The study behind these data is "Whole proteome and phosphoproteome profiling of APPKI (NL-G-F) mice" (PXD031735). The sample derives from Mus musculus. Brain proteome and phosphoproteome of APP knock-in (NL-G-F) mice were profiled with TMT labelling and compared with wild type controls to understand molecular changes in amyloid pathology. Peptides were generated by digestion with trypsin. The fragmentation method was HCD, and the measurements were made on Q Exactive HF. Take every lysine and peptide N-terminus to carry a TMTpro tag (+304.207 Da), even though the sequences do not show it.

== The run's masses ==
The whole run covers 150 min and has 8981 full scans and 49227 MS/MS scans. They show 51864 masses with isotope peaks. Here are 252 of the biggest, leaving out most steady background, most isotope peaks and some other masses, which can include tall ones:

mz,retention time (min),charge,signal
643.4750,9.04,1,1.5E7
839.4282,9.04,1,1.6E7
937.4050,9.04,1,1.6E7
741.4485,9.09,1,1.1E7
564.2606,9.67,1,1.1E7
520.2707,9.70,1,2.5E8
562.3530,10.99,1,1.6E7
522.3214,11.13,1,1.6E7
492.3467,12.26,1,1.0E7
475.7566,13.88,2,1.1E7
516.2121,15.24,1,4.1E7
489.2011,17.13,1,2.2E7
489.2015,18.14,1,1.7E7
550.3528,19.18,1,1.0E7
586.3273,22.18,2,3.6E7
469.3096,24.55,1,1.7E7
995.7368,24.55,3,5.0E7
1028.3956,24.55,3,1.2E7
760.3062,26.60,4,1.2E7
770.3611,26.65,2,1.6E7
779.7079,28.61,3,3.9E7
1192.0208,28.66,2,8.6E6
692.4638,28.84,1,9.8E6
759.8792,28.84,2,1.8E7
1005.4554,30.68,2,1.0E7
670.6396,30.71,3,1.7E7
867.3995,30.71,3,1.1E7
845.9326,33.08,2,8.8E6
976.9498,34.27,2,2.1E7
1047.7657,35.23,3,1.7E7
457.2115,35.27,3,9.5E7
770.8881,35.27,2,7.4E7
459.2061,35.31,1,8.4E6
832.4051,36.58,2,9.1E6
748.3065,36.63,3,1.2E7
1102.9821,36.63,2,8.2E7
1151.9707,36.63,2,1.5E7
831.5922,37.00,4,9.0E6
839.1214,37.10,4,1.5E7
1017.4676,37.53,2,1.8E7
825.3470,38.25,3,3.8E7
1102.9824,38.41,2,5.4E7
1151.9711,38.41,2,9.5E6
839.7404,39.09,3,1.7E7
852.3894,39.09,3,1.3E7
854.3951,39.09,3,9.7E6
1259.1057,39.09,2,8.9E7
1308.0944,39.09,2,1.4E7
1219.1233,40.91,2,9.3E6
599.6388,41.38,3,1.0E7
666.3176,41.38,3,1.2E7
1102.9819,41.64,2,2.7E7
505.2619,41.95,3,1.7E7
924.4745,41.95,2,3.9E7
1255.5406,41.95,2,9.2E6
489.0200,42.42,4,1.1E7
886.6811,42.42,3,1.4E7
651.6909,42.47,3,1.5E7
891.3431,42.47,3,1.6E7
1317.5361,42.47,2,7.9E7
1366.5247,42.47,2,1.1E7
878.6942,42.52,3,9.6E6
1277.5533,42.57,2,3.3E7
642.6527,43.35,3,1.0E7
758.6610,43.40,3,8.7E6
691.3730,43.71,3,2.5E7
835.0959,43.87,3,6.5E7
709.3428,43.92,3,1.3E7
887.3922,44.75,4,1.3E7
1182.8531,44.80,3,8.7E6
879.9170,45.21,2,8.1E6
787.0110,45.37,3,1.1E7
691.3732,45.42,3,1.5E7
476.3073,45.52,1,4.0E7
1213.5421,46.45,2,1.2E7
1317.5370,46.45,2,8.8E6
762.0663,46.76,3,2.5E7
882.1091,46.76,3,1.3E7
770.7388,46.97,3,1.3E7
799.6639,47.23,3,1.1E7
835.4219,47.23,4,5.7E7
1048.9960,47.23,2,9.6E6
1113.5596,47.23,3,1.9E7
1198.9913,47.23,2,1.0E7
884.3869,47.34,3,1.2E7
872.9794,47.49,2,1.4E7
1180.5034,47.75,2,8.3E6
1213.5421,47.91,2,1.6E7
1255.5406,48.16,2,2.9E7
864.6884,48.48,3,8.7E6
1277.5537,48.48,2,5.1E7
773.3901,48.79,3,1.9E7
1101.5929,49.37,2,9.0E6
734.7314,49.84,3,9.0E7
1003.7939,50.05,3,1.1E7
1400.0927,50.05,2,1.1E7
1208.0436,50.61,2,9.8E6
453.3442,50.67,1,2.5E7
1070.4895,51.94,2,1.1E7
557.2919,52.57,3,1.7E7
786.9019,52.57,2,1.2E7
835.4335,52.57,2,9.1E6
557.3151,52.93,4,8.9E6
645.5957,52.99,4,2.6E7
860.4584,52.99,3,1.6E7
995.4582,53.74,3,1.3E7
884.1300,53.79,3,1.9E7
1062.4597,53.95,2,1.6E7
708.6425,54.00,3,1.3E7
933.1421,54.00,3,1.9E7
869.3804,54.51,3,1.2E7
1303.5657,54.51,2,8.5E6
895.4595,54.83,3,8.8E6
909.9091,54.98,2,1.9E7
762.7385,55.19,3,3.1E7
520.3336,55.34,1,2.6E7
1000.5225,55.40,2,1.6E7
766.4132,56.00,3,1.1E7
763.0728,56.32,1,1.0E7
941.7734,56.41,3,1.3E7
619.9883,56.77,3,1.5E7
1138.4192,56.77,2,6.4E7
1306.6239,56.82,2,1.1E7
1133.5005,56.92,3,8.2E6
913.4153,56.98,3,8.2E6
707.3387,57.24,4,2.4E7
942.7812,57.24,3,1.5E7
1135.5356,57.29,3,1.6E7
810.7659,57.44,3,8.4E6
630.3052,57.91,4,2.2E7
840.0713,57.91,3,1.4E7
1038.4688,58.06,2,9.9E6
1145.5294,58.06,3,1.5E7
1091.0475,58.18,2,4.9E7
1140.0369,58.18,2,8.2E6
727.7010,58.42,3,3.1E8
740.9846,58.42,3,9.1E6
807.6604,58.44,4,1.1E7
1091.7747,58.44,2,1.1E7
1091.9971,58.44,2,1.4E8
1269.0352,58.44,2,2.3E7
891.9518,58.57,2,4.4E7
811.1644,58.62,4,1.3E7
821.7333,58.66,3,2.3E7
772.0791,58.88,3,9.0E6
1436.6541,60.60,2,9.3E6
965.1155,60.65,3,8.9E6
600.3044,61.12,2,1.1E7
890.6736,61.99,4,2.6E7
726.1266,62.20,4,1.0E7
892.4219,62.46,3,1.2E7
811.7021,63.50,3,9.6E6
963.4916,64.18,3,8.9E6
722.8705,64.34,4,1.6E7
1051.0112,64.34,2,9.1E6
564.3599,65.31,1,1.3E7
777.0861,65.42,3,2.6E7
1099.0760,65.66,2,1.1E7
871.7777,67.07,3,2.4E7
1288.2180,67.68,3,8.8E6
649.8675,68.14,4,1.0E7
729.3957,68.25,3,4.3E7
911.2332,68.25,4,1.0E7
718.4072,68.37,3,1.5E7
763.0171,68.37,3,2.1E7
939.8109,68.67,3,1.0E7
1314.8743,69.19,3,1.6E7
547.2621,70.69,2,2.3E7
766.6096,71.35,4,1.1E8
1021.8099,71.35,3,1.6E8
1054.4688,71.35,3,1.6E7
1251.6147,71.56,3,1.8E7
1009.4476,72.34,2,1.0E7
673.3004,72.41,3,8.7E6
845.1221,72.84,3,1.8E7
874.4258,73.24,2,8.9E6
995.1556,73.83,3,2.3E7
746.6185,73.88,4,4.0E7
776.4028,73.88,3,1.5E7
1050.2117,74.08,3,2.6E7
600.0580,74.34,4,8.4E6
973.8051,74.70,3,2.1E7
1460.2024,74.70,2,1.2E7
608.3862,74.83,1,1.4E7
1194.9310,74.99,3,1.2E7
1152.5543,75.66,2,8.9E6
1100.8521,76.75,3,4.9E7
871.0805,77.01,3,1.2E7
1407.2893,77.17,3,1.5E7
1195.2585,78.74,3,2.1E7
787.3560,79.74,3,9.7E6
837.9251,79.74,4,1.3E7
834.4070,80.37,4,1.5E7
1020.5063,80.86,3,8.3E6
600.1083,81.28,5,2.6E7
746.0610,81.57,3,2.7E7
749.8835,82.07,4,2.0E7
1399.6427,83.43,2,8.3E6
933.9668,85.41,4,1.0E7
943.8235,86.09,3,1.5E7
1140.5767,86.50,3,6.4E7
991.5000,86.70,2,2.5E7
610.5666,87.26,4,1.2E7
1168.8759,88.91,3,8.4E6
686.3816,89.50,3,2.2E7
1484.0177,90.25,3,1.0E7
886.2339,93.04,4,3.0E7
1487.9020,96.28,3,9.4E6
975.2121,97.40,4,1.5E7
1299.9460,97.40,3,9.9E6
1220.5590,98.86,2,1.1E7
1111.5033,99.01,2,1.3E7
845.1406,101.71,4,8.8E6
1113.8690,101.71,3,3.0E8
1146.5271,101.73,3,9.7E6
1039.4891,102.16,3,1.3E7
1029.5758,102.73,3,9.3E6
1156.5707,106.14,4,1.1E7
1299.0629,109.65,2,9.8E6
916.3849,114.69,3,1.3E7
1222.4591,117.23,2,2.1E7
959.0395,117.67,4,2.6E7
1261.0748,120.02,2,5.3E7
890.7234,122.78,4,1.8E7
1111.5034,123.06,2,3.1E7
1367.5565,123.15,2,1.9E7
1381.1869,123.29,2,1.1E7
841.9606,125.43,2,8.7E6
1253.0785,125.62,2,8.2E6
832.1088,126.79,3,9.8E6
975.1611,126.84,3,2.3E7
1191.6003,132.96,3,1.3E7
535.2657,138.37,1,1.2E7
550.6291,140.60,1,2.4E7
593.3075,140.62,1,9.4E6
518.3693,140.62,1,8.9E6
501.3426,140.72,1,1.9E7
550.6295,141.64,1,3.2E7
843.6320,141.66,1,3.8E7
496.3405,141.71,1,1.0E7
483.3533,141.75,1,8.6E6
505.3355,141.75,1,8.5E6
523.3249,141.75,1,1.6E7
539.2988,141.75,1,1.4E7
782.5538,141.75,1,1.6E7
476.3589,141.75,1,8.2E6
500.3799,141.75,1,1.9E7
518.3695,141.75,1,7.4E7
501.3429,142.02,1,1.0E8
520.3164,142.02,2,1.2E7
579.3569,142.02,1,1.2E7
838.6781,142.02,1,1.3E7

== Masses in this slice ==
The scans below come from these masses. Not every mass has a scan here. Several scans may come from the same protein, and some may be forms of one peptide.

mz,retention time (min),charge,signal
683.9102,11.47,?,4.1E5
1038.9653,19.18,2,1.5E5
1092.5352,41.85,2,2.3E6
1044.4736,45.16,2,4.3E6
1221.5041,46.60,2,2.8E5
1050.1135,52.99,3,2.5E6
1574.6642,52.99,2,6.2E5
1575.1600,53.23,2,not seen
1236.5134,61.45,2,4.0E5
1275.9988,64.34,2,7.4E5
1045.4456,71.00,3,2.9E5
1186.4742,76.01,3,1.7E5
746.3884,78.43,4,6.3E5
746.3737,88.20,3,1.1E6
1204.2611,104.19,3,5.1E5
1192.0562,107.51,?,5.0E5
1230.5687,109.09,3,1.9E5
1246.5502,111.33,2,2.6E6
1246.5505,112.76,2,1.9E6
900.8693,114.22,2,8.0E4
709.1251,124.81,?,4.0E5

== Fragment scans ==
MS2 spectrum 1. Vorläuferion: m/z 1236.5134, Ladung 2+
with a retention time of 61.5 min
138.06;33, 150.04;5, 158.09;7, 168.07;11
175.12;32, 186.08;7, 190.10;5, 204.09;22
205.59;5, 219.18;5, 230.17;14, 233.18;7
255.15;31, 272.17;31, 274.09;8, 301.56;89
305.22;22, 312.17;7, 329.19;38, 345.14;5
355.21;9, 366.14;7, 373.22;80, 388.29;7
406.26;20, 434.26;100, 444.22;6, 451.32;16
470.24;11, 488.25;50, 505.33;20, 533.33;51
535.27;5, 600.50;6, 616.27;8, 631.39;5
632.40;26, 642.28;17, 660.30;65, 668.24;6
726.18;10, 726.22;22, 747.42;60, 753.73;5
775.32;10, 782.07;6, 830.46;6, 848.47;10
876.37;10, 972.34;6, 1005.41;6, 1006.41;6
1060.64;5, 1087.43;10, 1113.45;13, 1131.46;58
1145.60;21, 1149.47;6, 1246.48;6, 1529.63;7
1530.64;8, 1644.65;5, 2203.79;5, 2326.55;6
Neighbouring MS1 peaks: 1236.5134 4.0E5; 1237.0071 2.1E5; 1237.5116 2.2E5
Top candidate: EVVDT[Phospho]LS[Phospho]NGSETDGDDTPR isolated at M+1 [0.45]; else EVVDTLS[Phospho]NGS[Phospho]ETDGDDTPR isolated at M+1 [0.45]
Protein: Trafficking protein particle complex subunit 12 (Trappc12, Q8K2L8)
Annotated peaks for the leading candidate: 434.26 [b1], 373.22 [y3], 660.30 [y6], 747.42 [b4], 1131.46 [y11-H2O], 533.33 [b2], 488.25 [y4], 175.12 [y1], 272.17 [y2], 255.15 [y2-NH3], 632.40 [b3], 305.22 [whole tag], 505.33 [a2], 406.26 [a1], 642.28 [y6-H2O], 470.24 [y4-H2O], 876.37 [y8], 775.32 [y7], 355.21 [y3-H2O], 158.09 [y1-NH3], 1246.48 [y12-NH3], 1006.41 [y9 13C], 830.46 [b5-H3PO4], 1005.41 [y9], 1149.47 [y11]

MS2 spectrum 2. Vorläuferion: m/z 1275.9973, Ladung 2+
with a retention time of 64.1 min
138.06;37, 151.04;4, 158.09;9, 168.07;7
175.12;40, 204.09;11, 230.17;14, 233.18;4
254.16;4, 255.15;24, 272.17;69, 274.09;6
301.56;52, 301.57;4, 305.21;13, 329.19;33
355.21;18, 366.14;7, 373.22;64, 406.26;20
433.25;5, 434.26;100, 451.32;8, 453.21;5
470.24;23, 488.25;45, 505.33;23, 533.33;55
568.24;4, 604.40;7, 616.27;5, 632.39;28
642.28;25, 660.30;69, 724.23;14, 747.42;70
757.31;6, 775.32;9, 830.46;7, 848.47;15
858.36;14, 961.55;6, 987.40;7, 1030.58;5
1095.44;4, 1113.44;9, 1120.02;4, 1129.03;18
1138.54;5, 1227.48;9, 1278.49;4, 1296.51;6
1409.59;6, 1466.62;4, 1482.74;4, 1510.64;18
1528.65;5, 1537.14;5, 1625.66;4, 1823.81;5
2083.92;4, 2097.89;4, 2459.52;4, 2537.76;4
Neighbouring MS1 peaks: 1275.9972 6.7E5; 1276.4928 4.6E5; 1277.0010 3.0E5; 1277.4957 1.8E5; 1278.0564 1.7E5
Top candidate: EVVDTLS[Phospho]NGS[Phospho]ET[Phospho]DGDDTPR [0.95]
Protein: Trafficking protein particle complex subunit 12 (Trappc12, Q8K2L8)
Annotated peaks: 434.26 [b1], 747.42 [b4], 660.30 [y6], 272.17 [y2], 373.22 [y3], 533.33 [b2], 488.25 [y4], 175.12 [y1], 632.39 [b3], 642.28 [y6-H2O], 255.15 [y2-NH3], 470.24 [y4-H2O], 505.33 [a2], 406.26 [a1], 355.21 [y3-H2O], 848.47 [b5], 858.36 [y8-H3PO4], 305.21 [whole tag], 775.32 [y7], 158.09 [y1-NH3], 604.40 [a3], 987.40 [y9-H3PO4], 830.46 [b5-H2O], 757.31 [y7-H2O], 961.55 [b6], 1030.58 [b7-H3PO4], 254.16 [y2-H2O], 1466.62 [b10]

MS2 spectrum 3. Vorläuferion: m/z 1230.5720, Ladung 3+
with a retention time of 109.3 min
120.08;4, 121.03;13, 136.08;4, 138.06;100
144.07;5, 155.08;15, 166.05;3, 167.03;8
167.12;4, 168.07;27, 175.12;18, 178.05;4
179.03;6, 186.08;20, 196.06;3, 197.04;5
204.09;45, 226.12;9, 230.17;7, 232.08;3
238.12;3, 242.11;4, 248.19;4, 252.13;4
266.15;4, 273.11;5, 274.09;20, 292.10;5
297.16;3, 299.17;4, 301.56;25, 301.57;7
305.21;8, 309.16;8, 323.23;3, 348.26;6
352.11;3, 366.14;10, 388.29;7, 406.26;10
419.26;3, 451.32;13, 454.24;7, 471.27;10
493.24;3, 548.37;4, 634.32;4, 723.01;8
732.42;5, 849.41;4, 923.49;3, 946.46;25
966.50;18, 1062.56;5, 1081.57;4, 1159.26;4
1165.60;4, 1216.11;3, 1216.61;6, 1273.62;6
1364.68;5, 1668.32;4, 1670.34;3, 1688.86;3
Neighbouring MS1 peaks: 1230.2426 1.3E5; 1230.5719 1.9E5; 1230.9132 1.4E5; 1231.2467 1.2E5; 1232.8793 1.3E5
Top candidate: TSLGS[Phospho]GFGS[Phospho]PSVTDSRPLNPSAYSSSTLPAQR isolated at M+1 [0.45]; else TS[Phospho]LGSGFGS[Phospho]PSVTDSRPLNPSAYSSSTLPAQR isolated at M+1 [0.30]; else something else [0.25]
Protein: Plakophilin-4 (Pkp4, Q68FH0), if the peptide is right
Annotated peaks for the leading candidate: 966.50 [y18++], 175.12 [y1], 406.26 [b1], 471.27 [y4], 305.21 [whole tag], 454.24 [y4-NH3], 1216.61 [y23++ 13C], 732.42 [b5-H3PO4], 1364.68 [y13], 634.32 [y12++], 120.08 [Imm-F], 136.08 [Imm-Y], 1688.86 [y16], 1216.11 [y23++]

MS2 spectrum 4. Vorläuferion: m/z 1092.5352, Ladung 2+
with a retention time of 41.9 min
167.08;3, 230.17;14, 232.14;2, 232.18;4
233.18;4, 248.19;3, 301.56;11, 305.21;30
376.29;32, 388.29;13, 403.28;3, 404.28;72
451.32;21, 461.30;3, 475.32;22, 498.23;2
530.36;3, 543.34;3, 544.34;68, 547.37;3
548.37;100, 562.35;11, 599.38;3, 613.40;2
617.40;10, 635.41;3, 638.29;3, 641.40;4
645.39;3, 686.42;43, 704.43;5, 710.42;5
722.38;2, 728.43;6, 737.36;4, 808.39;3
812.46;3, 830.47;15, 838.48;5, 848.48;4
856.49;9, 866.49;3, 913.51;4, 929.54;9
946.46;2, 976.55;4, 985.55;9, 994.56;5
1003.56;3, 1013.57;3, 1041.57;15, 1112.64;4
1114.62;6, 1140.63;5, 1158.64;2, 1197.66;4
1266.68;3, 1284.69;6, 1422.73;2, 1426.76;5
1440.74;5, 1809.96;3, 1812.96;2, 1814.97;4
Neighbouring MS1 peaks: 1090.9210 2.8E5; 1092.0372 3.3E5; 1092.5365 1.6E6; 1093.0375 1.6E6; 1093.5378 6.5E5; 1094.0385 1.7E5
Top candidate: VAS[Phospho]PSQGQVGSSS[Phospho]PK [0.45]; else VAS[Phospho]PSQGQVGSS[Phospho]SPK [0.35]; else VASPS[Phospho]QGQVGSSS[Phospho]PK [0.10]; else VASPS[Phospho]QGQVGSS[Phospho]SPK [0.10]
Protein: Plakophilin-4 (Pkp4, Q68FH0)
Annotated peaks for the leading candidate: 548.37 [y2], 404.28 [b1], 544.34 [b3-H3PO4], 376.29 [a1], 305.21 [whole tag], 475.32 [b2], 451.32 [y1], 1041.57 [b8-H3PO4], 617.40 [y3-H3PO4], 856.49 [b6-H3PO4], 728.43 [b5-H3PO4], 1284.69 [b11-H3PO4], 1140.63 [b9-H3PO4], 704.43 [y4-H3PO4], 848.48 [y6-H3PO4], 913.51 [b7-H3PO4], 641.40 [b4-H3PO4], 1197.66 [b10-H3PO4], 530.36 [y2-H2O], 808.39 [b5-H2O], 946.46 [y6], 498.23 [internal PSQGQ]

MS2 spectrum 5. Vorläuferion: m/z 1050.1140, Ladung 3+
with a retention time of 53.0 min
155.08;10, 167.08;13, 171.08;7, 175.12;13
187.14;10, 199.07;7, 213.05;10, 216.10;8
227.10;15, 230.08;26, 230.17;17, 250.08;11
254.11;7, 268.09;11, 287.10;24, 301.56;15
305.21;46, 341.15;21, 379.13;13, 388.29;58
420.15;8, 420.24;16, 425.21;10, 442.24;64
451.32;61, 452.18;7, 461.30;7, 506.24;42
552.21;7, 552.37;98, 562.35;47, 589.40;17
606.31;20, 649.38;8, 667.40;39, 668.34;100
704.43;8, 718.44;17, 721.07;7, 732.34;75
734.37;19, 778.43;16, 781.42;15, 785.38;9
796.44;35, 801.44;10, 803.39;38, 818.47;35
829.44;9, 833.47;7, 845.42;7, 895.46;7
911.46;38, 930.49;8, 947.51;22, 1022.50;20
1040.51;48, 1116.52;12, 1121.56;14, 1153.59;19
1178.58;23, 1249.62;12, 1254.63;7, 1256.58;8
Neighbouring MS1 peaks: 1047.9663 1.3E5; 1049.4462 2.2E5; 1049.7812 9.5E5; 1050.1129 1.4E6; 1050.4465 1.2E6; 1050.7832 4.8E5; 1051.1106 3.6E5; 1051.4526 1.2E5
Top candidate: DGEQS[Phospho]PSEAS[Phospho]PSAQAGPENIPEPM[Oxidation]SR [0.75]; else DGEQS[Phospho]PSEASPS[Phospho]AQAGPENIPEPM[Oxidation]SR [0.10]; else something else [0.15]
Protein: Trafficking protein particle complex subunit 12 (Trappc12, Q8K2L8)
Annotated peaks for the leading candidate: 668.34 [y6-CH4SO], 732.34 [y6], 442.24 [y4-CH4SO], 305.21 [whole tag], 506.24 [y4], 803.39 [b5-H3PO4], 1178.58 [y11-CH4SO], 606.31 [b3], 734.37 [b4], 420.24 [b1], 781.42 [y7-CH4SO], 1121.56 [y10-CH4SO], 175.12 [y1], 1116.52 [b8-H3PO4], 1249.62 [y12-CH4SO], 895.46 [y8-CH4SO], 845.42 [y7]

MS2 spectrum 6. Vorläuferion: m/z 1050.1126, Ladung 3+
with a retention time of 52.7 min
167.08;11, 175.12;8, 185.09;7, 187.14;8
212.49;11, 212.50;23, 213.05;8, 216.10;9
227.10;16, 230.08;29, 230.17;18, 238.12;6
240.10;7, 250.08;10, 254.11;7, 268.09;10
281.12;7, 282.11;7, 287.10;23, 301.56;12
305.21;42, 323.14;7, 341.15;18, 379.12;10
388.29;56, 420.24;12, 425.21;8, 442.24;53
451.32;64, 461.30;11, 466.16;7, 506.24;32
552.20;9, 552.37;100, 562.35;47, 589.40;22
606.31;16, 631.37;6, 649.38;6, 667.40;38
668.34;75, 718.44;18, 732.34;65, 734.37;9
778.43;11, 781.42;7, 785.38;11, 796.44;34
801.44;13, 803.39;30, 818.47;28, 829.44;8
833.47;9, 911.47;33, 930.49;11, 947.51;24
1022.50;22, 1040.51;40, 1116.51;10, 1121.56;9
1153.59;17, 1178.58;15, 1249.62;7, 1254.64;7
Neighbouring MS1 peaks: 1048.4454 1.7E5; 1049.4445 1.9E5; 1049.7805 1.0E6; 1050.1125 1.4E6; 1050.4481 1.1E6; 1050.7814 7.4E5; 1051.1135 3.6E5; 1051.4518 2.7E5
Top candidate: DGEQS[Phospho]PSEAS[Phospho]PSAQAGPENIPEPM[Oxidation]SR [0.75]; else DGEQS[Phospho]PSEASPS[Phospho]AQAGPENIPEPM[Oxidation]SR [0.10]; else something else [0.15]
Protein: Trafficking protein particle complex subunit 12 (Trappc12, Q8K2L8)
Annotated peaks for the leading candidate: 668.34 [y6-CH4SO], 732.34 [y6], 442.24 [y4-CH4SO], 305.21 [whole tag], 506.24 [y4], 803.39 [b5-H3PO4], 606.31 [b3], 1178.58 [y11-CH4SO], 420.24 [b1], 1116.51 [b8-H3PO4], 1121.56 [y10-CH4SO], 734.37 [b4], 175.12 [y1], 1249.62 [y12-CH4SO], 781.42 [y7-CH4SO]

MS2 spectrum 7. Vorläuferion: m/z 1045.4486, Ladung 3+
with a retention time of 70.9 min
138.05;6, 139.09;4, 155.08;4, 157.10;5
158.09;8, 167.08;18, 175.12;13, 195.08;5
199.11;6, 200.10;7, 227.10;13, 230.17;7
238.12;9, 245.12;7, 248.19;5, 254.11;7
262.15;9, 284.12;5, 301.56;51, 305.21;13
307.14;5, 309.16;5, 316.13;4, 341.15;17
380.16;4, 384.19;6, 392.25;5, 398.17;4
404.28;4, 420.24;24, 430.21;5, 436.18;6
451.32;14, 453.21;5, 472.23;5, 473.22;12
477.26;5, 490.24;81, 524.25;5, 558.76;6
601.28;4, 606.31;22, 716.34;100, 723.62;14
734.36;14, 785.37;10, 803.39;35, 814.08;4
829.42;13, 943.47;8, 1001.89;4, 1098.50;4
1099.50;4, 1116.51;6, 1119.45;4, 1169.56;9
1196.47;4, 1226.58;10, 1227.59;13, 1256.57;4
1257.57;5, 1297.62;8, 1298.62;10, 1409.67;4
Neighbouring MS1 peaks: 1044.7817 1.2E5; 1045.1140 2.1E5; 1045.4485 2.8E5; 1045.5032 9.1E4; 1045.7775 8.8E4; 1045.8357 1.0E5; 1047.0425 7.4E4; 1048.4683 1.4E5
Top candidate: DGEQS[Phospho]PSEAS[Phospho]PSAQAGPENIPEPMSR isolated at M+2 [0.75]; else DGEQS[Phospho]PSEASPS[Phospho]AQAGPENIPEPMSR isolated at M+2 [0.20]
Protein: Trafficking protein particle complex subunit 12 (Trappc12, Q8K2L8)
Annotated peaks for the leading candidate: 716.34 [y6], 490.24 [y4], 803.39 [b5-H3PO4], 420.24 [b1], 606.31 [b3], 341.15 [internal PEN], 734.36 [b4], 227.10 [internal PE], 829.42 [y7], 175.12 [y1], 305.21 [whole tag], 1227.59 [y11 13C], 473.22 [y4-NH3], 1226.58 [y11], 1298.62 [y12 13C], 262.15 [y2], 1169.56 [y10], 1297.62 [y12], 943.47 [y8], 158.09 [y1-NH3], 245.12 [y2-NH3], 200.10 [internal AQ], 199.11 [internal PE-CO], 384.19 [internal PSAQ], 1116.51 [b8-H3PO4], 392.25 [a1], 477.26 [b2], 472.23 [y8++], 284.12 [internal GPE], 398.17 [internal GPEN], 1196.47 [b8-H2O], 601.28 [y5-H2O], 155.08 [internal GP], 316.13 [internal PMS]

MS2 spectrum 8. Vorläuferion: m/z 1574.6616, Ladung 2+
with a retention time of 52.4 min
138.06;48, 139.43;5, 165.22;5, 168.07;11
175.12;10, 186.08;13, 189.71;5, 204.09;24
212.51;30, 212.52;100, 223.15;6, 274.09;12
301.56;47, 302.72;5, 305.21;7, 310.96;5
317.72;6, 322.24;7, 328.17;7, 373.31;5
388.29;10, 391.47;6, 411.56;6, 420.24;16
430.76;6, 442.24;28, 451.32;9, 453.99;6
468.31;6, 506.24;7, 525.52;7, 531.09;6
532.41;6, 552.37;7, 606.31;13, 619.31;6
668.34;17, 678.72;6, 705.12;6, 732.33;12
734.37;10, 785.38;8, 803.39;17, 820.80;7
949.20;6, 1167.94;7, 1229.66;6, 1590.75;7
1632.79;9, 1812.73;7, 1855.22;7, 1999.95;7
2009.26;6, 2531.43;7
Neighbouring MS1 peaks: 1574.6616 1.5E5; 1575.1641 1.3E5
Top candidate: DGEQS[Phospho]PSEAS[Phospho]PSAQAGPENIPEPM[Oxidation]SR [0.50]; else DGEQS[Phospho]PS[Phospho]EASPSAQAGPENIPEPM[Oxidation]SR [0.20]; else DGEQS[Phospho]PSEASPS[Phospho]AQAGPENIPEPM[Oxidation]SR [0.15]; else something else [0.15]
Protein: Trafficking protein particle complex subunit 12 (Trappc12, Q8K2L8)
Annotated peaks for the leading candidate: 442.24 [y4-CH4SO], 668.34 [y6-CH4SO], 803.39 [b5-H3PO4], 420.24 [b1], 606.31 [b3], 732.33 [y6], 175.12 [y1], 734.37 [b4], 1632.79 [y16-CH4SO], 305.21 [whole tag], 506.24 [y4]

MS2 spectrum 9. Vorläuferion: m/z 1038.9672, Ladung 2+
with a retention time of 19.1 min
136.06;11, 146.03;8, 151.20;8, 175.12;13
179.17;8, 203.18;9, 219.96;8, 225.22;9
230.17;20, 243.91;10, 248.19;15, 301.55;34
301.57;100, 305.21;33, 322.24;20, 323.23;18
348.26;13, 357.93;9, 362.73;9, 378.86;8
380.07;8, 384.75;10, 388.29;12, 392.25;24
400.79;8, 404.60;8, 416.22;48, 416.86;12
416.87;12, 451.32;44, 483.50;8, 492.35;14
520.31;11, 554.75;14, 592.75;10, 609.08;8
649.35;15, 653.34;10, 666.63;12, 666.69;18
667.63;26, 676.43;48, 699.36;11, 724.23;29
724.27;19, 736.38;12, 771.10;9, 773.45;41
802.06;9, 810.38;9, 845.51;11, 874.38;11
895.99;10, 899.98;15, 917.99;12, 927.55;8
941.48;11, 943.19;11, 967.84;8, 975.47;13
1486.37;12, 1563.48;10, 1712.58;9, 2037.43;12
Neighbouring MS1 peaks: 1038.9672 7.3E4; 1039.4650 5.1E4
Top candidate: SQESM[Oxidation]SS[Phospho]PS[Phospho]PQK [0.55]; else SQESM[Oxidation]S[Phospho]SPS[Phospho]PQK [0.20]; else SQESM[Oxidation]S[Phospho]S[Phospho]PSPQK [0.10]
Protein: ubiquitinyl hydrolase 1 (Usp31, E9Q6Y8)
Annotated peaks for the leading candidate: 676.43 [y3], 451.32 [y1], 305.21 [whole tag], 392.25 [b1], 649.35 [b3], 736.38 [b4], 520.31 [b2]

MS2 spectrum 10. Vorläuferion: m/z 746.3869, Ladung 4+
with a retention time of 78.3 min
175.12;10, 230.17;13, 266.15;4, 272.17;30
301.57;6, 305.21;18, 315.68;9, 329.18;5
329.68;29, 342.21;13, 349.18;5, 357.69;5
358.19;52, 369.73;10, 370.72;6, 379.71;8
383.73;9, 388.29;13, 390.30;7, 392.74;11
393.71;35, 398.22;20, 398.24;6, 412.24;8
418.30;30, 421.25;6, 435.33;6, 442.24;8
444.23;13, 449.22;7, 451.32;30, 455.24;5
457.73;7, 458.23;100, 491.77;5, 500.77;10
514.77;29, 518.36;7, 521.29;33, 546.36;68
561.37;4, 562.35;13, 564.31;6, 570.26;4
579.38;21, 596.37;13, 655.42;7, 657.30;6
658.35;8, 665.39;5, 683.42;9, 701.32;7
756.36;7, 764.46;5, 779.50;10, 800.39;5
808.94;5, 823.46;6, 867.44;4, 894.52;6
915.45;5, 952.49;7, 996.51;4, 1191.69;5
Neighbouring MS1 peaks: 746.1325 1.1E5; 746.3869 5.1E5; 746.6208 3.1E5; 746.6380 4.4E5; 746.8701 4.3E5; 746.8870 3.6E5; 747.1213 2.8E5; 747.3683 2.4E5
Top candidate: LQHTGPADDGATRS[Phospho]PSIDSIQK [0.55]; else LQHT[Phospho]GPADDGATRSPSIDSIQK [0.25]; else LQHTGPADDGAT[Phospho]RSPSIDSIQK [0.05]; else something else [0.15]
Protein: Plakophilin-4 (Pkp4, Q68FH0)
Annotated peaks for the leading candidate: 546.36 [b2], 418.30 [b1], 451.32 [y1], 579.38 [y2], 305.21 [whole tag], 342.21 [b3++], 562.35 [y2-NH3], 392.74 [b4++], 779.50 [y4], 683.42 [b3], 383.73 [b4-H2O++], 412.24 [b5-H2O++], 518.36 [a2], 390.30 [a1], 655.42 [a3], 894.52 [y5], 421.25 [b5++], 1191.69 [y8], 561.37 [y2-H2O]

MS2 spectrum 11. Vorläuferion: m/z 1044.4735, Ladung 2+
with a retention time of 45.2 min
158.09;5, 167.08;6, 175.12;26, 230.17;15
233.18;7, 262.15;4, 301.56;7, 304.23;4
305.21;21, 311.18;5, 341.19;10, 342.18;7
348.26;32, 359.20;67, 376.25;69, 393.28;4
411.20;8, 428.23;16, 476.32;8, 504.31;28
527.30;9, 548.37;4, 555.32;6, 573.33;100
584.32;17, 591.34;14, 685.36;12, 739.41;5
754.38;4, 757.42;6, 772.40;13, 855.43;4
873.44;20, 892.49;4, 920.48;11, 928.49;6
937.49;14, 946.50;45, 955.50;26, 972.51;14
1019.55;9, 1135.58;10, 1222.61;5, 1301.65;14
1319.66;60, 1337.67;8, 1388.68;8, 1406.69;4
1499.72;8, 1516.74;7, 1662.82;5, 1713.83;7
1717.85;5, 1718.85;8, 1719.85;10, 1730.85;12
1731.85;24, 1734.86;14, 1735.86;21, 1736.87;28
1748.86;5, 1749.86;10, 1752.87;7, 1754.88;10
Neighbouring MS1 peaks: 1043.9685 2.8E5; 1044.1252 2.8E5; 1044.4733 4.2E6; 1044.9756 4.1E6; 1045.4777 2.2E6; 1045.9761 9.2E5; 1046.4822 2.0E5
Top candidate: AQS[Phospho]PSYVTSTGVS[Phospho]PSR [0.95]
Protein: Plakophilin-4 (Pkp4, Q68FH0)
Annotated peaks: 573.33 [b3-H3PO4], 376.25 [b1], 359.20 [y3], 1319.66 [y13-H3PO4], 348.26 [a1], 504.31 [b2], 175.12 [y1], 305.21 [whole tag], 873.44 [y9-H3PO4], 584.32 [y6-H3PO4], 428.23 [y4-H3PO4], 972.51 [y10-H3PO4], 772.40 [y8-H3PO4], 685.36 [y7-H3PO4], 920.48 [b6-H3PO4], 341.19 [y3-H2O], 1135.58 [y11-H3PO4], 1019.55 [b7-H3PO4], 527.30 [y5-H3PO4], 476.32 [a2], 342.18 [y3-NH3], 757.42 [b5-H3PO4], 1222.61 [y12-H3PO4], 158.09 [y1-NH3], 262.15 [y2]

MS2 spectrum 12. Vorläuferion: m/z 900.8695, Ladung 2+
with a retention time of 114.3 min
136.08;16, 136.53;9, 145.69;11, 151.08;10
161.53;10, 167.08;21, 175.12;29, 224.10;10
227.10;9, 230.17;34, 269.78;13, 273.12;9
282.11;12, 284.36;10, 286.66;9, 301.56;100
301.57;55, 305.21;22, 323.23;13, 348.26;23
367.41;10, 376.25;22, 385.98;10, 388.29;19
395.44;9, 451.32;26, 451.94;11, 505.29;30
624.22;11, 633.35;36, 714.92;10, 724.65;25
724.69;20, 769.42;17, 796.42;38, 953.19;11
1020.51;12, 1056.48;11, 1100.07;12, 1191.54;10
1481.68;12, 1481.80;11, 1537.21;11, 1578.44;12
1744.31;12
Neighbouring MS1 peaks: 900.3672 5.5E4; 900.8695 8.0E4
Top candidate: AEQYPGS[Phospho]PDS[Phospho]WV isolated at M+1 [0.50]; else something else [0.50]
Protein: Plakophilin-4 (Pkp4, Q68FH0), if the peptide is right
Annotated peaks: 796.42 [b4], 633.35 [b3], 505.29 [b2], 348.26 [a1], 376.25 [b1], 305.21 [whole tag], 136.08 [Imm-Y]

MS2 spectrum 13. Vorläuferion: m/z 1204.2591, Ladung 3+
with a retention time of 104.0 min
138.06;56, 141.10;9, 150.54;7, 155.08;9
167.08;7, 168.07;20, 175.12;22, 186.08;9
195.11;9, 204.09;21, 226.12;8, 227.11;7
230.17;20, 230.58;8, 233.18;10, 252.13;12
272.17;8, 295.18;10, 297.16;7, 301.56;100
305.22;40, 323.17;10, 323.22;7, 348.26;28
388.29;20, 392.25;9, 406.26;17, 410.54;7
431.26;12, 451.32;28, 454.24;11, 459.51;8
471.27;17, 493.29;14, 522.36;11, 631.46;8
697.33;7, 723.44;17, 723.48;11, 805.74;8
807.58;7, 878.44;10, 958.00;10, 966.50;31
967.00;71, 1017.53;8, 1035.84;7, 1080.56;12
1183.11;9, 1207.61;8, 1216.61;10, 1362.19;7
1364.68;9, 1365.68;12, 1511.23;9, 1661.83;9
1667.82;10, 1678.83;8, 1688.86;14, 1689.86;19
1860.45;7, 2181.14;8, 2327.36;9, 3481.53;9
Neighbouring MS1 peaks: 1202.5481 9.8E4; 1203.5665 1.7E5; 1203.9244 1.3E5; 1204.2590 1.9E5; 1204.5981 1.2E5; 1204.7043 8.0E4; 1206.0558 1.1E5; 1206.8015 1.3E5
Top candidate: TSLGSGFGS[Phospho]PSVTDSRPLNPSAYSSSTLPAQR isolated at M+2 [0.55]; else TSLGS[Phospho]GFGSPSVTDSRPLNPSAYSSSTLPAQR isolated at M+2 [0.30]; else something else [0.15]
Protein: Plakophilin-4 (Pkp4, Q68FH0), if the peptide is right
Annotated peaks for the leading candidate: 967.00 [y18++ 13C], 305.22 [whole tag], 966.50 [y18++], 175.12 [y1], 1689.86 [y16 13C], 406.26 [b1], 471.27 [y4], 1688.86 [y16], 493.29 [b2], 1080.56 [b9-H3PO4], 1365.68 [y13 13C], 454.24 [y4-NH3], 958.00 [y18-NH3++], 1364.68 [y13], 1207.61 [y23-NH3++]

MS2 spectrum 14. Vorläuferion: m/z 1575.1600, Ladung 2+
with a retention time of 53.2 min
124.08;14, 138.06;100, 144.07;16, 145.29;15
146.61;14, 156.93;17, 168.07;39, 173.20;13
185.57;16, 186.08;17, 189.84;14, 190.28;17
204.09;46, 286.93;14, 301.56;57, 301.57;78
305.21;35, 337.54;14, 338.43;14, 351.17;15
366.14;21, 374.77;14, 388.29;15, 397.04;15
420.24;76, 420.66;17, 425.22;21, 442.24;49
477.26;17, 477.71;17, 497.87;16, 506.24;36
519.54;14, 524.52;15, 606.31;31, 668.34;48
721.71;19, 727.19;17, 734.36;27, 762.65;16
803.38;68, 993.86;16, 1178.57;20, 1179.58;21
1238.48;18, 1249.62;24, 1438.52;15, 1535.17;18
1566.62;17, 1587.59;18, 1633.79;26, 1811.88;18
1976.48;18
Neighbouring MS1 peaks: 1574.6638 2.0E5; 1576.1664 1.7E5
Top candidate: DGEQS[Phospho]PSEAS[Phospho]PSAQAGPENIPEPM[Oxidation]SR isolated at M+1 [0.35]; else DGEQS[Phospho]PSEASPS[Phospho]AQAGPENIPEPM[Oxidation]SR isolated at M+1 [0.10]; else DGEQS[Phospho]PS[Phospho]EASPSAQAGPENIPEPM[Oxidation]SR isolated at M+1 [0.10]; else something else [0.45]
Protein: Trafficking protein particle complex subunit 12 (Trappc12, Q8K2L8), if the peptide is right
Annotated peaks for the leading candidate: 420.24 [b1], 803.38 [b5-H3PO4], 442.24 [y4-CH4SO], 668.34 [y6-CH4SO], 506.24 [y4], 305.21 [whole tag], 606.31 [b3], 734.36 [b4], 1249.62 [y12-CH4SO], 1179.58 [y11-CH4SO 13C], 1178.57 [y11-CH4SO], 477.26 [b2]

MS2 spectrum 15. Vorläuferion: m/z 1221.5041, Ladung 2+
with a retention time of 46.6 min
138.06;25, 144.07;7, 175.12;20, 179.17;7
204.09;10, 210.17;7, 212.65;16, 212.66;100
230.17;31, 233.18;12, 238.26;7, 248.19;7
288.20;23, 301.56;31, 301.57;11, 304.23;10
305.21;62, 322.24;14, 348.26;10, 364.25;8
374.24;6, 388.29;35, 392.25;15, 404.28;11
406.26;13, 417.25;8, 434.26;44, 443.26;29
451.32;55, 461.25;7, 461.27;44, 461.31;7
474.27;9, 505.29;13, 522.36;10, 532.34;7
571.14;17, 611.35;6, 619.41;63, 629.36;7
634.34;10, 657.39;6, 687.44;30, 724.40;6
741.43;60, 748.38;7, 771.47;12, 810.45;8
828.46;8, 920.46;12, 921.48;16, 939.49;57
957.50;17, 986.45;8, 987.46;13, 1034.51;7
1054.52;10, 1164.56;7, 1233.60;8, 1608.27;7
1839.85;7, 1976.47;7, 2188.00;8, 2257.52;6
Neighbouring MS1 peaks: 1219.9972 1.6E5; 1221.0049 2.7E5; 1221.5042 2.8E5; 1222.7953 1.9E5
Top candidate: ES[Phospho]DSAEGDET[Phospho]ESPEQLVR [0.35]; else ESDS[Phospho]AEGDET[Phospho]ESPEQLVR [0.25]; else ES[Phospho]DS[Phospho]AEGDETESPEQLVR [0.20]; else something else [0.20]
Protein: DENN domain-containing protein 1A (Dennd1a, Q8K382)
Annotated peaks for the leading candidate: 305.21 [whole tag], 741.43 [y6], 939.49 [y8-H2O], 434.26 [b1], 175.12 [y1], 957.50 [y8], 406.26 [a1], 810.45 [y7-H2O], 828.46 [y7], 724.40 [y6-NH3]

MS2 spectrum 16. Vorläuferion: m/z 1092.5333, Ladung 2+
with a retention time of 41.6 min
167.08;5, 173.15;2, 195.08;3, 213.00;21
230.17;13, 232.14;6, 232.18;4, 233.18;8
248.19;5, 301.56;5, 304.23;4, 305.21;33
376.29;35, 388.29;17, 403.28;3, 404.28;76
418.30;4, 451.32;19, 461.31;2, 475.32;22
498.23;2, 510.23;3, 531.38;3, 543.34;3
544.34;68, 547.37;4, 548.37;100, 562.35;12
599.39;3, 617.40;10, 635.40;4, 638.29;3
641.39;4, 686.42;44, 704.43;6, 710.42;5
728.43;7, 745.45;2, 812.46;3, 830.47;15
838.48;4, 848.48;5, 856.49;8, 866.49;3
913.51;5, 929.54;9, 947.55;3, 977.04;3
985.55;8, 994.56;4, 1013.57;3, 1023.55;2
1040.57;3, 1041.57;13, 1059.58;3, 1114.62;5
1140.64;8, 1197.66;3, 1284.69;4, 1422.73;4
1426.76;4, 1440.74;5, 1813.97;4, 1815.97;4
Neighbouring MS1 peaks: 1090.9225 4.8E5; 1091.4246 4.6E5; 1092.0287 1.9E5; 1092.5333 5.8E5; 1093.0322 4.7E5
Top candidate: VAS[Phospho]PSQGQVGSS[Phospho]SPK [0.25]; else VASPS[Phospho]QGQVGSS[Phospho]SPK [0.25]; else VAS[Phospho]PSQGQVGSSS[Phospho]PK [0.25]; else VASPS[Phospho]QGQVGSSS[Phospho]PK [0.20]
Protein: Plakophilin-4 (Pkp4, Q68FH0)
Annotated peaks for the leading candidate: 548.37 [y2], 404.28 [b1], 544.34 [b3-H3PO4], 376.29 [a1], 305.21 [whole tag], 475.32 [b2], 451.32 [y1], 1041.57 [b8-H3PO4], 617.40 [y3-H2O], 856.49 [b6-H3PO4], 1140.64 [b9-H3PO4], 728.43 [b5-H3PO4], 704.43 [y4-H3PO4], 848.48 [y6-H3PO4], 913.51 [b7-H3PO4], 641.39 [b4-H3PO4], 1284.69 [b11-H3PO4], 635.40 [y3], 947.55 [y7-H3PO4], 1197.66 [b10-H3PO4], 498.23 [internal PSQGQ]

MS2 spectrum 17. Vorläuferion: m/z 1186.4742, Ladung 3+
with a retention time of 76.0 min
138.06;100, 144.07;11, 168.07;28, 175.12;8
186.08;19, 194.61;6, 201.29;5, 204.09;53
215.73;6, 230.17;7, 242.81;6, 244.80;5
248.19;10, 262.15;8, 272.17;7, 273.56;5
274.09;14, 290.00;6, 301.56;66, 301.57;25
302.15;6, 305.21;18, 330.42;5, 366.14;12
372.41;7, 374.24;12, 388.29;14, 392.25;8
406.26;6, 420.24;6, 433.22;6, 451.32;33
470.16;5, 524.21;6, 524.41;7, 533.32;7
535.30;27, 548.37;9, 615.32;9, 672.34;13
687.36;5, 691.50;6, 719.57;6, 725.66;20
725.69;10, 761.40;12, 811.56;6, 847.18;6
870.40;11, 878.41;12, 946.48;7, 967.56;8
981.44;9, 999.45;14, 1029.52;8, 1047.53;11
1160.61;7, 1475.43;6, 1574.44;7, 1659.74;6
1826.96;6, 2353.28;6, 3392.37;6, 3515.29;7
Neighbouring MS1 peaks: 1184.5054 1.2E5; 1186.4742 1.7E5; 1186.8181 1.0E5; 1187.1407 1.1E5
Top candidate: TEPEQGTLYS[Phospho]PEQTS[Phospho]LHES[Phospho]EGS[Phospho]LGNSR [0.20]; else TEPEQGTLY[Phospho]S[Phospho]PEQTSLHES[Phospho]EGS[Phospho]LGNSR [0.10]; else TEPEQGTLY[Phospho]S[Phospho]PEQTS[Phospho]LHESEGS[Phospho]LGNSR [0.10]; else TEPEQGTLY[Phospho]SPEQTS[Phospho]LHES[Phospho]EGS[Phospho]LGNSR [0.10]; else something else [0.50]
Protein: Plakophilin-4 (Pkp4, Q68FH0), if the peptide is right
Annotated peaks for the leading candidate: 535.30 [b2], 305.21 [whole tag], 672.34 [y7-H3PO4], 761.40 [b4], 1047.53 [b7], 615.32 [y6-H3PO4], 262.15 [y2], 175.12 [y1], 1029.52 [b7-H2O], 946.48 [b6], 1160.61 [b8], 406.26 [b1], 433.22 [y4]

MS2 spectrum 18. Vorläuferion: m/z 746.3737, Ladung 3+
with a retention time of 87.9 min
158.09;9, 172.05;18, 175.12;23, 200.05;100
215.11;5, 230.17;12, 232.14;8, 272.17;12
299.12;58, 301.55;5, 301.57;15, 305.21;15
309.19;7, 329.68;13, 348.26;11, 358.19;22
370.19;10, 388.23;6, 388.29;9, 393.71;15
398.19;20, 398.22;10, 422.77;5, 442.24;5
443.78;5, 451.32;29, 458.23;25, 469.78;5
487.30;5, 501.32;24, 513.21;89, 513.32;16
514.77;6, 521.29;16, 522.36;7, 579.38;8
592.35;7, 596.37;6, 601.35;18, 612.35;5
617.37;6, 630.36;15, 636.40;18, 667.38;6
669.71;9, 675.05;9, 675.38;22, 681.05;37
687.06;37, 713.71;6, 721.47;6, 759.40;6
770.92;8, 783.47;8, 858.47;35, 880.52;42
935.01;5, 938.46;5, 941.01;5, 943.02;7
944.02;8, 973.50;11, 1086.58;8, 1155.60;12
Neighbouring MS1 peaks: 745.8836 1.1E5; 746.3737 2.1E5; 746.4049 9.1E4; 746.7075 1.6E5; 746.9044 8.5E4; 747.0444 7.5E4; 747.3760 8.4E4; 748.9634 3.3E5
Top candidate: RSS[Phospho]IRS[Phospho]IDVEELGVGR [0.55]; else RS[Phospho]SIRS[Phospho]IDVEELGVGR [0.40]
Protein: Small G protein signaling modulator 2 (Sgsm2, Q80U12)
Annotated peaks for the leading candidate: 858.47 [y8], 501.32 [y5], 175.12 [y1], 630.36 [y6], 305.21 [whole tag], 1155.60 [y11-H3PO4], 973.50 [y9], 158.09 [y1-NH3], 1086.58 [y10], 232.14 [y2], 309.19 [b3-H3PO4++], 759.40 [y7], 713.71 [precursor-H3PO4+++], 617.37 [b3-H3PO4], 388.23 [y4], 215.11 [y2-NH3], 443.78 [b5-H3PO4++], 612.35 [y6-H2O]

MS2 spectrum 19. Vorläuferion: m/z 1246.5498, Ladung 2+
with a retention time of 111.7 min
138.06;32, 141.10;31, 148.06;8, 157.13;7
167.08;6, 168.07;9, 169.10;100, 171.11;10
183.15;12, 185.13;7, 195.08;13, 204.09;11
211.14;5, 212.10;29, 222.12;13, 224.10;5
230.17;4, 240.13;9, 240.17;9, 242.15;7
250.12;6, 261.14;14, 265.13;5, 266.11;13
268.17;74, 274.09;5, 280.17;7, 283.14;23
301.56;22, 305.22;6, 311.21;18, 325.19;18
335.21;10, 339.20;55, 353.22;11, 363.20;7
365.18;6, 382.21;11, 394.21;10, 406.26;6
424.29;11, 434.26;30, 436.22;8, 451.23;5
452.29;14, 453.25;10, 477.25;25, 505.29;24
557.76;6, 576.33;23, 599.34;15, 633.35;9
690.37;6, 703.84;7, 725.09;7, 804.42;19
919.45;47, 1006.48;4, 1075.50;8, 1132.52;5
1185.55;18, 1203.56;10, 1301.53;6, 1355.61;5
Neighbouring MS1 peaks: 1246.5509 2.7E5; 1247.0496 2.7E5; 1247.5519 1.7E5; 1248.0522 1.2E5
Top candidate: EAAGGNDSS[Phospho]GATS[Phospho]PINPAVALE [0.85]; else EAAGGNDSS[Phospho]GAT[Phospho]SPINPAVALE [0.05]
Protein: Neural cell adhesion molecule L1 (L1cam, P11627)
Annotated peaks for the leading candidate: 268.17 [internal PAV], 339.20 [internal PAVA], 919.45 [b7], 434.26 [b1], 505.29 [b2], 576.33 [b3], 283.14 [internal NPA], 804.42 [b6], 325.19 [internal PIN], 599.34 [y6], 261.14 [y2], 452.29 [internal PAVAL], 382.21 [internal NPAV], 1203.56 [b11-H3PO4], 633.35 [b4], 148.06 [y1], 1075.50 [b9-H3PO4], 242.15 [internal AVA], 690.37 [b5], 305.22 [whole tag], 1301.53 [b11], 406.26 [a1], 1132.52 [b10-H3PO4], 1006.48 [b8]

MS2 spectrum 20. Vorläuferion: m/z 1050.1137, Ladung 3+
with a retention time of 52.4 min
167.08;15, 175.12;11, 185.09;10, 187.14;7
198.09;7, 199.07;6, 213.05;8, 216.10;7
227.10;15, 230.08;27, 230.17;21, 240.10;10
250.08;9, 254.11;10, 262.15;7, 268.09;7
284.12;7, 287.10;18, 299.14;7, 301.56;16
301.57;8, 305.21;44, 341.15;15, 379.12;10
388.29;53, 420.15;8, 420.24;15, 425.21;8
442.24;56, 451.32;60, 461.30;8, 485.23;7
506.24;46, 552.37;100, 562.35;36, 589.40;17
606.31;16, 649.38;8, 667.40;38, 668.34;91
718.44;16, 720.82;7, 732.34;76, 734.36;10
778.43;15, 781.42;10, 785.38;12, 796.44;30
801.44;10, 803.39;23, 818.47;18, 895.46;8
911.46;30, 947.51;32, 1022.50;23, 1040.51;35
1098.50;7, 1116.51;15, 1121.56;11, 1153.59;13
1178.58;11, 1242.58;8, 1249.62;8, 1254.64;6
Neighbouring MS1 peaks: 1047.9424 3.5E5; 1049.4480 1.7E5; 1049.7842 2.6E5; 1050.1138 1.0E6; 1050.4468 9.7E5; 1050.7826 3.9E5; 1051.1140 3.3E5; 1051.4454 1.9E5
Top candidate: DGEQS[Phospho]PSEAS[Phospho]PSAQAGPENIPEPM[Oxidation]SR [0.75]; else DGEQS[Phospho]PSEASPS[Phospho]AQAGPENIPEPM[Oxidation]SR [0.10]; else something else [0.15]
Protein: Trafficking protein particle complex subunit 12 (Trappc12, Q8K2L8)
Annotated peaks for the leading candidate: 668.34 [y6-CH4SO], 732.34 [y6], 442.24 [y4-CH4SO], 506.24 [y4], 305.21 [whole tag], 803.39 [b5-H3PO4], 606.31 [b3], 420.24 [b1], 1116.51 [b8-H3PO4], 1178.58 [y11-CH4SO], 175.12 [y1], 1121.56 [y10-CH4SO], 781.42 [y7-CH4SO], 734.36 [b4], 1249.62 [y12-CH4SO], 895.46 [y8-CH4SO], 1242.58 [y11], 262.15 [y2]

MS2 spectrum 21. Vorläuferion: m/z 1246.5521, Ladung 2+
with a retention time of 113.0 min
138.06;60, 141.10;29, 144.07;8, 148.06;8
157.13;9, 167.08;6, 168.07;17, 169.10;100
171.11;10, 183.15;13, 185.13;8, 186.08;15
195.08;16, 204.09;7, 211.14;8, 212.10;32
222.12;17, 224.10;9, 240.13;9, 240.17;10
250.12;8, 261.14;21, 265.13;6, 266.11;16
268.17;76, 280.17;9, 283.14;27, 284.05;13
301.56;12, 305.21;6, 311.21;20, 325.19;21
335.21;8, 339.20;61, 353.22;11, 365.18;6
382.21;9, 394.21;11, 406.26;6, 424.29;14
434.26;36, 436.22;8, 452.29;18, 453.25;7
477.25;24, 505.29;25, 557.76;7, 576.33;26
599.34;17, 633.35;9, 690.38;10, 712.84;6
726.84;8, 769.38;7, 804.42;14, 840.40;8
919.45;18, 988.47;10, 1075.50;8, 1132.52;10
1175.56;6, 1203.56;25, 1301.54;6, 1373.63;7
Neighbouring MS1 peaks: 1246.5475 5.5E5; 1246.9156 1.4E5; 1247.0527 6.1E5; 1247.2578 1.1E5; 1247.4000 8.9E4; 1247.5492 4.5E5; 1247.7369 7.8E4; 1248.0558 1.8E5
The same precursor as scan 19. A modification may sit on another residue here, which would move the fragments between the two sites. Recurring here: that scan's b4, b5, b6, b7, b11, y1, y2 and y6.
Top candidate: EAAGGNDS[Phospho]SGATS[Phospho]PINPAVALE [0.65]; else EAAGGNDSS[Phospho]GATS[Phospho]PINPAVALE [0.25]
Protein: Neural cell adhesion molecule L1 (L1cam, P11627)
Annotated peaks for the leading candidate: 268.17 [internal PAV], 339.20 [internal PAVA], 434.26 [b1], 283.14 [internal NPA], 576.33 [b3], 505.29 [b2], 1203.56 [b11-H3PO4], 261.14 [y2], 325.19 [internal PIN], 452.29 [internal PAVAL], 919.45 [b7], 599.34 [y6], 804.42 [b6], 1132.52 [b10-H3PO4], 690.38 [b5], 988.47 [b8-H3PO4], 633.35 [b4], 382.21 [internal NPAV], 1075.50 [b9-H3PO4], 148.06 [y1], 406.26 [a1], 1301.54 [b11], 305.21 [whole tag]

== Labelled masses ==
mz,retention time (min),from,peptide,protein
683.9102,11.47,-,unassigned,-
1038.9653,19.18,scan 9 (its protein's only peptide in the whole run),SQESM[Oxidation]SS[Phospho]PS[Phospho]PQK (site uncertain),Usp31 (rests on one peptide)
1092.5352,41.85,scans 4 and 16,VAS[Phospho]PSQGQVGSSS[Phospho]PK (site uncertain),Pkp4
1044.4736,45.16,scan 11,AQS[Phospho]PSYVTSTGVS[Phospho]PSR,Pkp4
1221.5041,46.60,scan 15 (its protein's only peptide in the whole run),ES[Phospho]DSAEGDET[Phospho]ESPEQLVR (site uncertain),Dennd1a (rests on one peptide)
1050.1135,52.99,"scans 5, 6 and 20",DGEQS[Phospho]PSEAS[Phospho]PSAQAGPENIPEPM[Oxidation]SR (site uncertain),Trappc12
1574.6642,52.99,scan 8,DGEQS[Phospho]PSEAS[Phospho]PSAQAGPENIPEPM[Oxidation]SR (site uncertain),Trappc12
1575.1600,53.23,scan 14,DGEQS[Phospho]PSEAS[Phospho]PSAQAGPENIPEPM[Oxidation]SR isolated at M+1 (only a guess),"Trappc12, if the peptide is right"
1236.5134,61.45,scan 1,EVVDT[Phospho]LS[Phospho]NGSETDGDDTPR isolated at M+1 (site uncertain),Trappc12
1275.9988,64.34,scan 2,EVVDTLS[Phospho]NGS[Phospho]ET[Phospho]DGDDTPR,Trappc12
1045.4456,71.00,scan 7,DGEQS[Phospho]PSEAS[Phospho]PSAQAGPENIPEPMSR isolated at M+2 (site uncertain),Trappc12
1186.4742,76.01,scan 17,TEPEQGTLYS[Phospho]PEQTS[Phospho]LHES[Phospho]EGS[Phospho]LGNSR (only a guess),"Pkp4, if the peptide is right"
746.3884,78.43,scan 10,LQHTGPADDGATRS[Phospho]PSIDSIQK (site uncertain),Pkp4
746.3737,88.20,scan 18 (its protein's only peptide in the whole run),RSS[Phospho]IRS[Phospho]IDVEELGVGR (site uncertain),Sgsm2 (rests on one peptide)
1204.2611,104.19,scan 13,TSLGSGFGS[Phospho]PSVTDSRPLNPSAYSSSTLPAQR isolated at M+2 (uncertain),"Pkp4, if the peptide is right"
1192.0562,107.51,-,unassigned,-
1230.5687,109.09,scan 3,TSLGS[Phospho]GFGS[Phospho]PSVTDSRPLNPSAYSSSTLPAQR isolated at M+1 (only a guess),"Pkp4, if the peptide is right"
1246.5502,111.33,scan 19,EAAGGNDSS[Phospho]GATS[Phospho]PINPAVALE (site uncertain),L1cam
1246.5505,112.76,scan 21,EAAGGNDS[Phospho]SGATS[Phospho]PINPAVALE (site uncertain),L1cam
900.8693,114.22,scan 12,AEQYPGS[Phospho]PDS[Phospho]WV isolated at M+1 (uncertain),"Pkp4, if the peptide is right"
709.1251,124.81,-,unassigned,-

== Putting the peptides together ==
- Scans 1, 2, 5, 6, 7, 8 and 20: 2 peptides of Trafficking protein particle complex subunit 12 (Trappc12, Q8K2L8). These scans cover residues 6-31 and 119-137 of its 797 residues. Scan 14 may belong here too.
- Scans 4, 10, 11 and 16: 3 peptides of Plakophilin-4 (Pkp4, Q68FH0). These scans cover residues 218-233, 324-338 and 496-517 of its 1190 residues. Scans 3, 12, 13 and 17 may belong here too.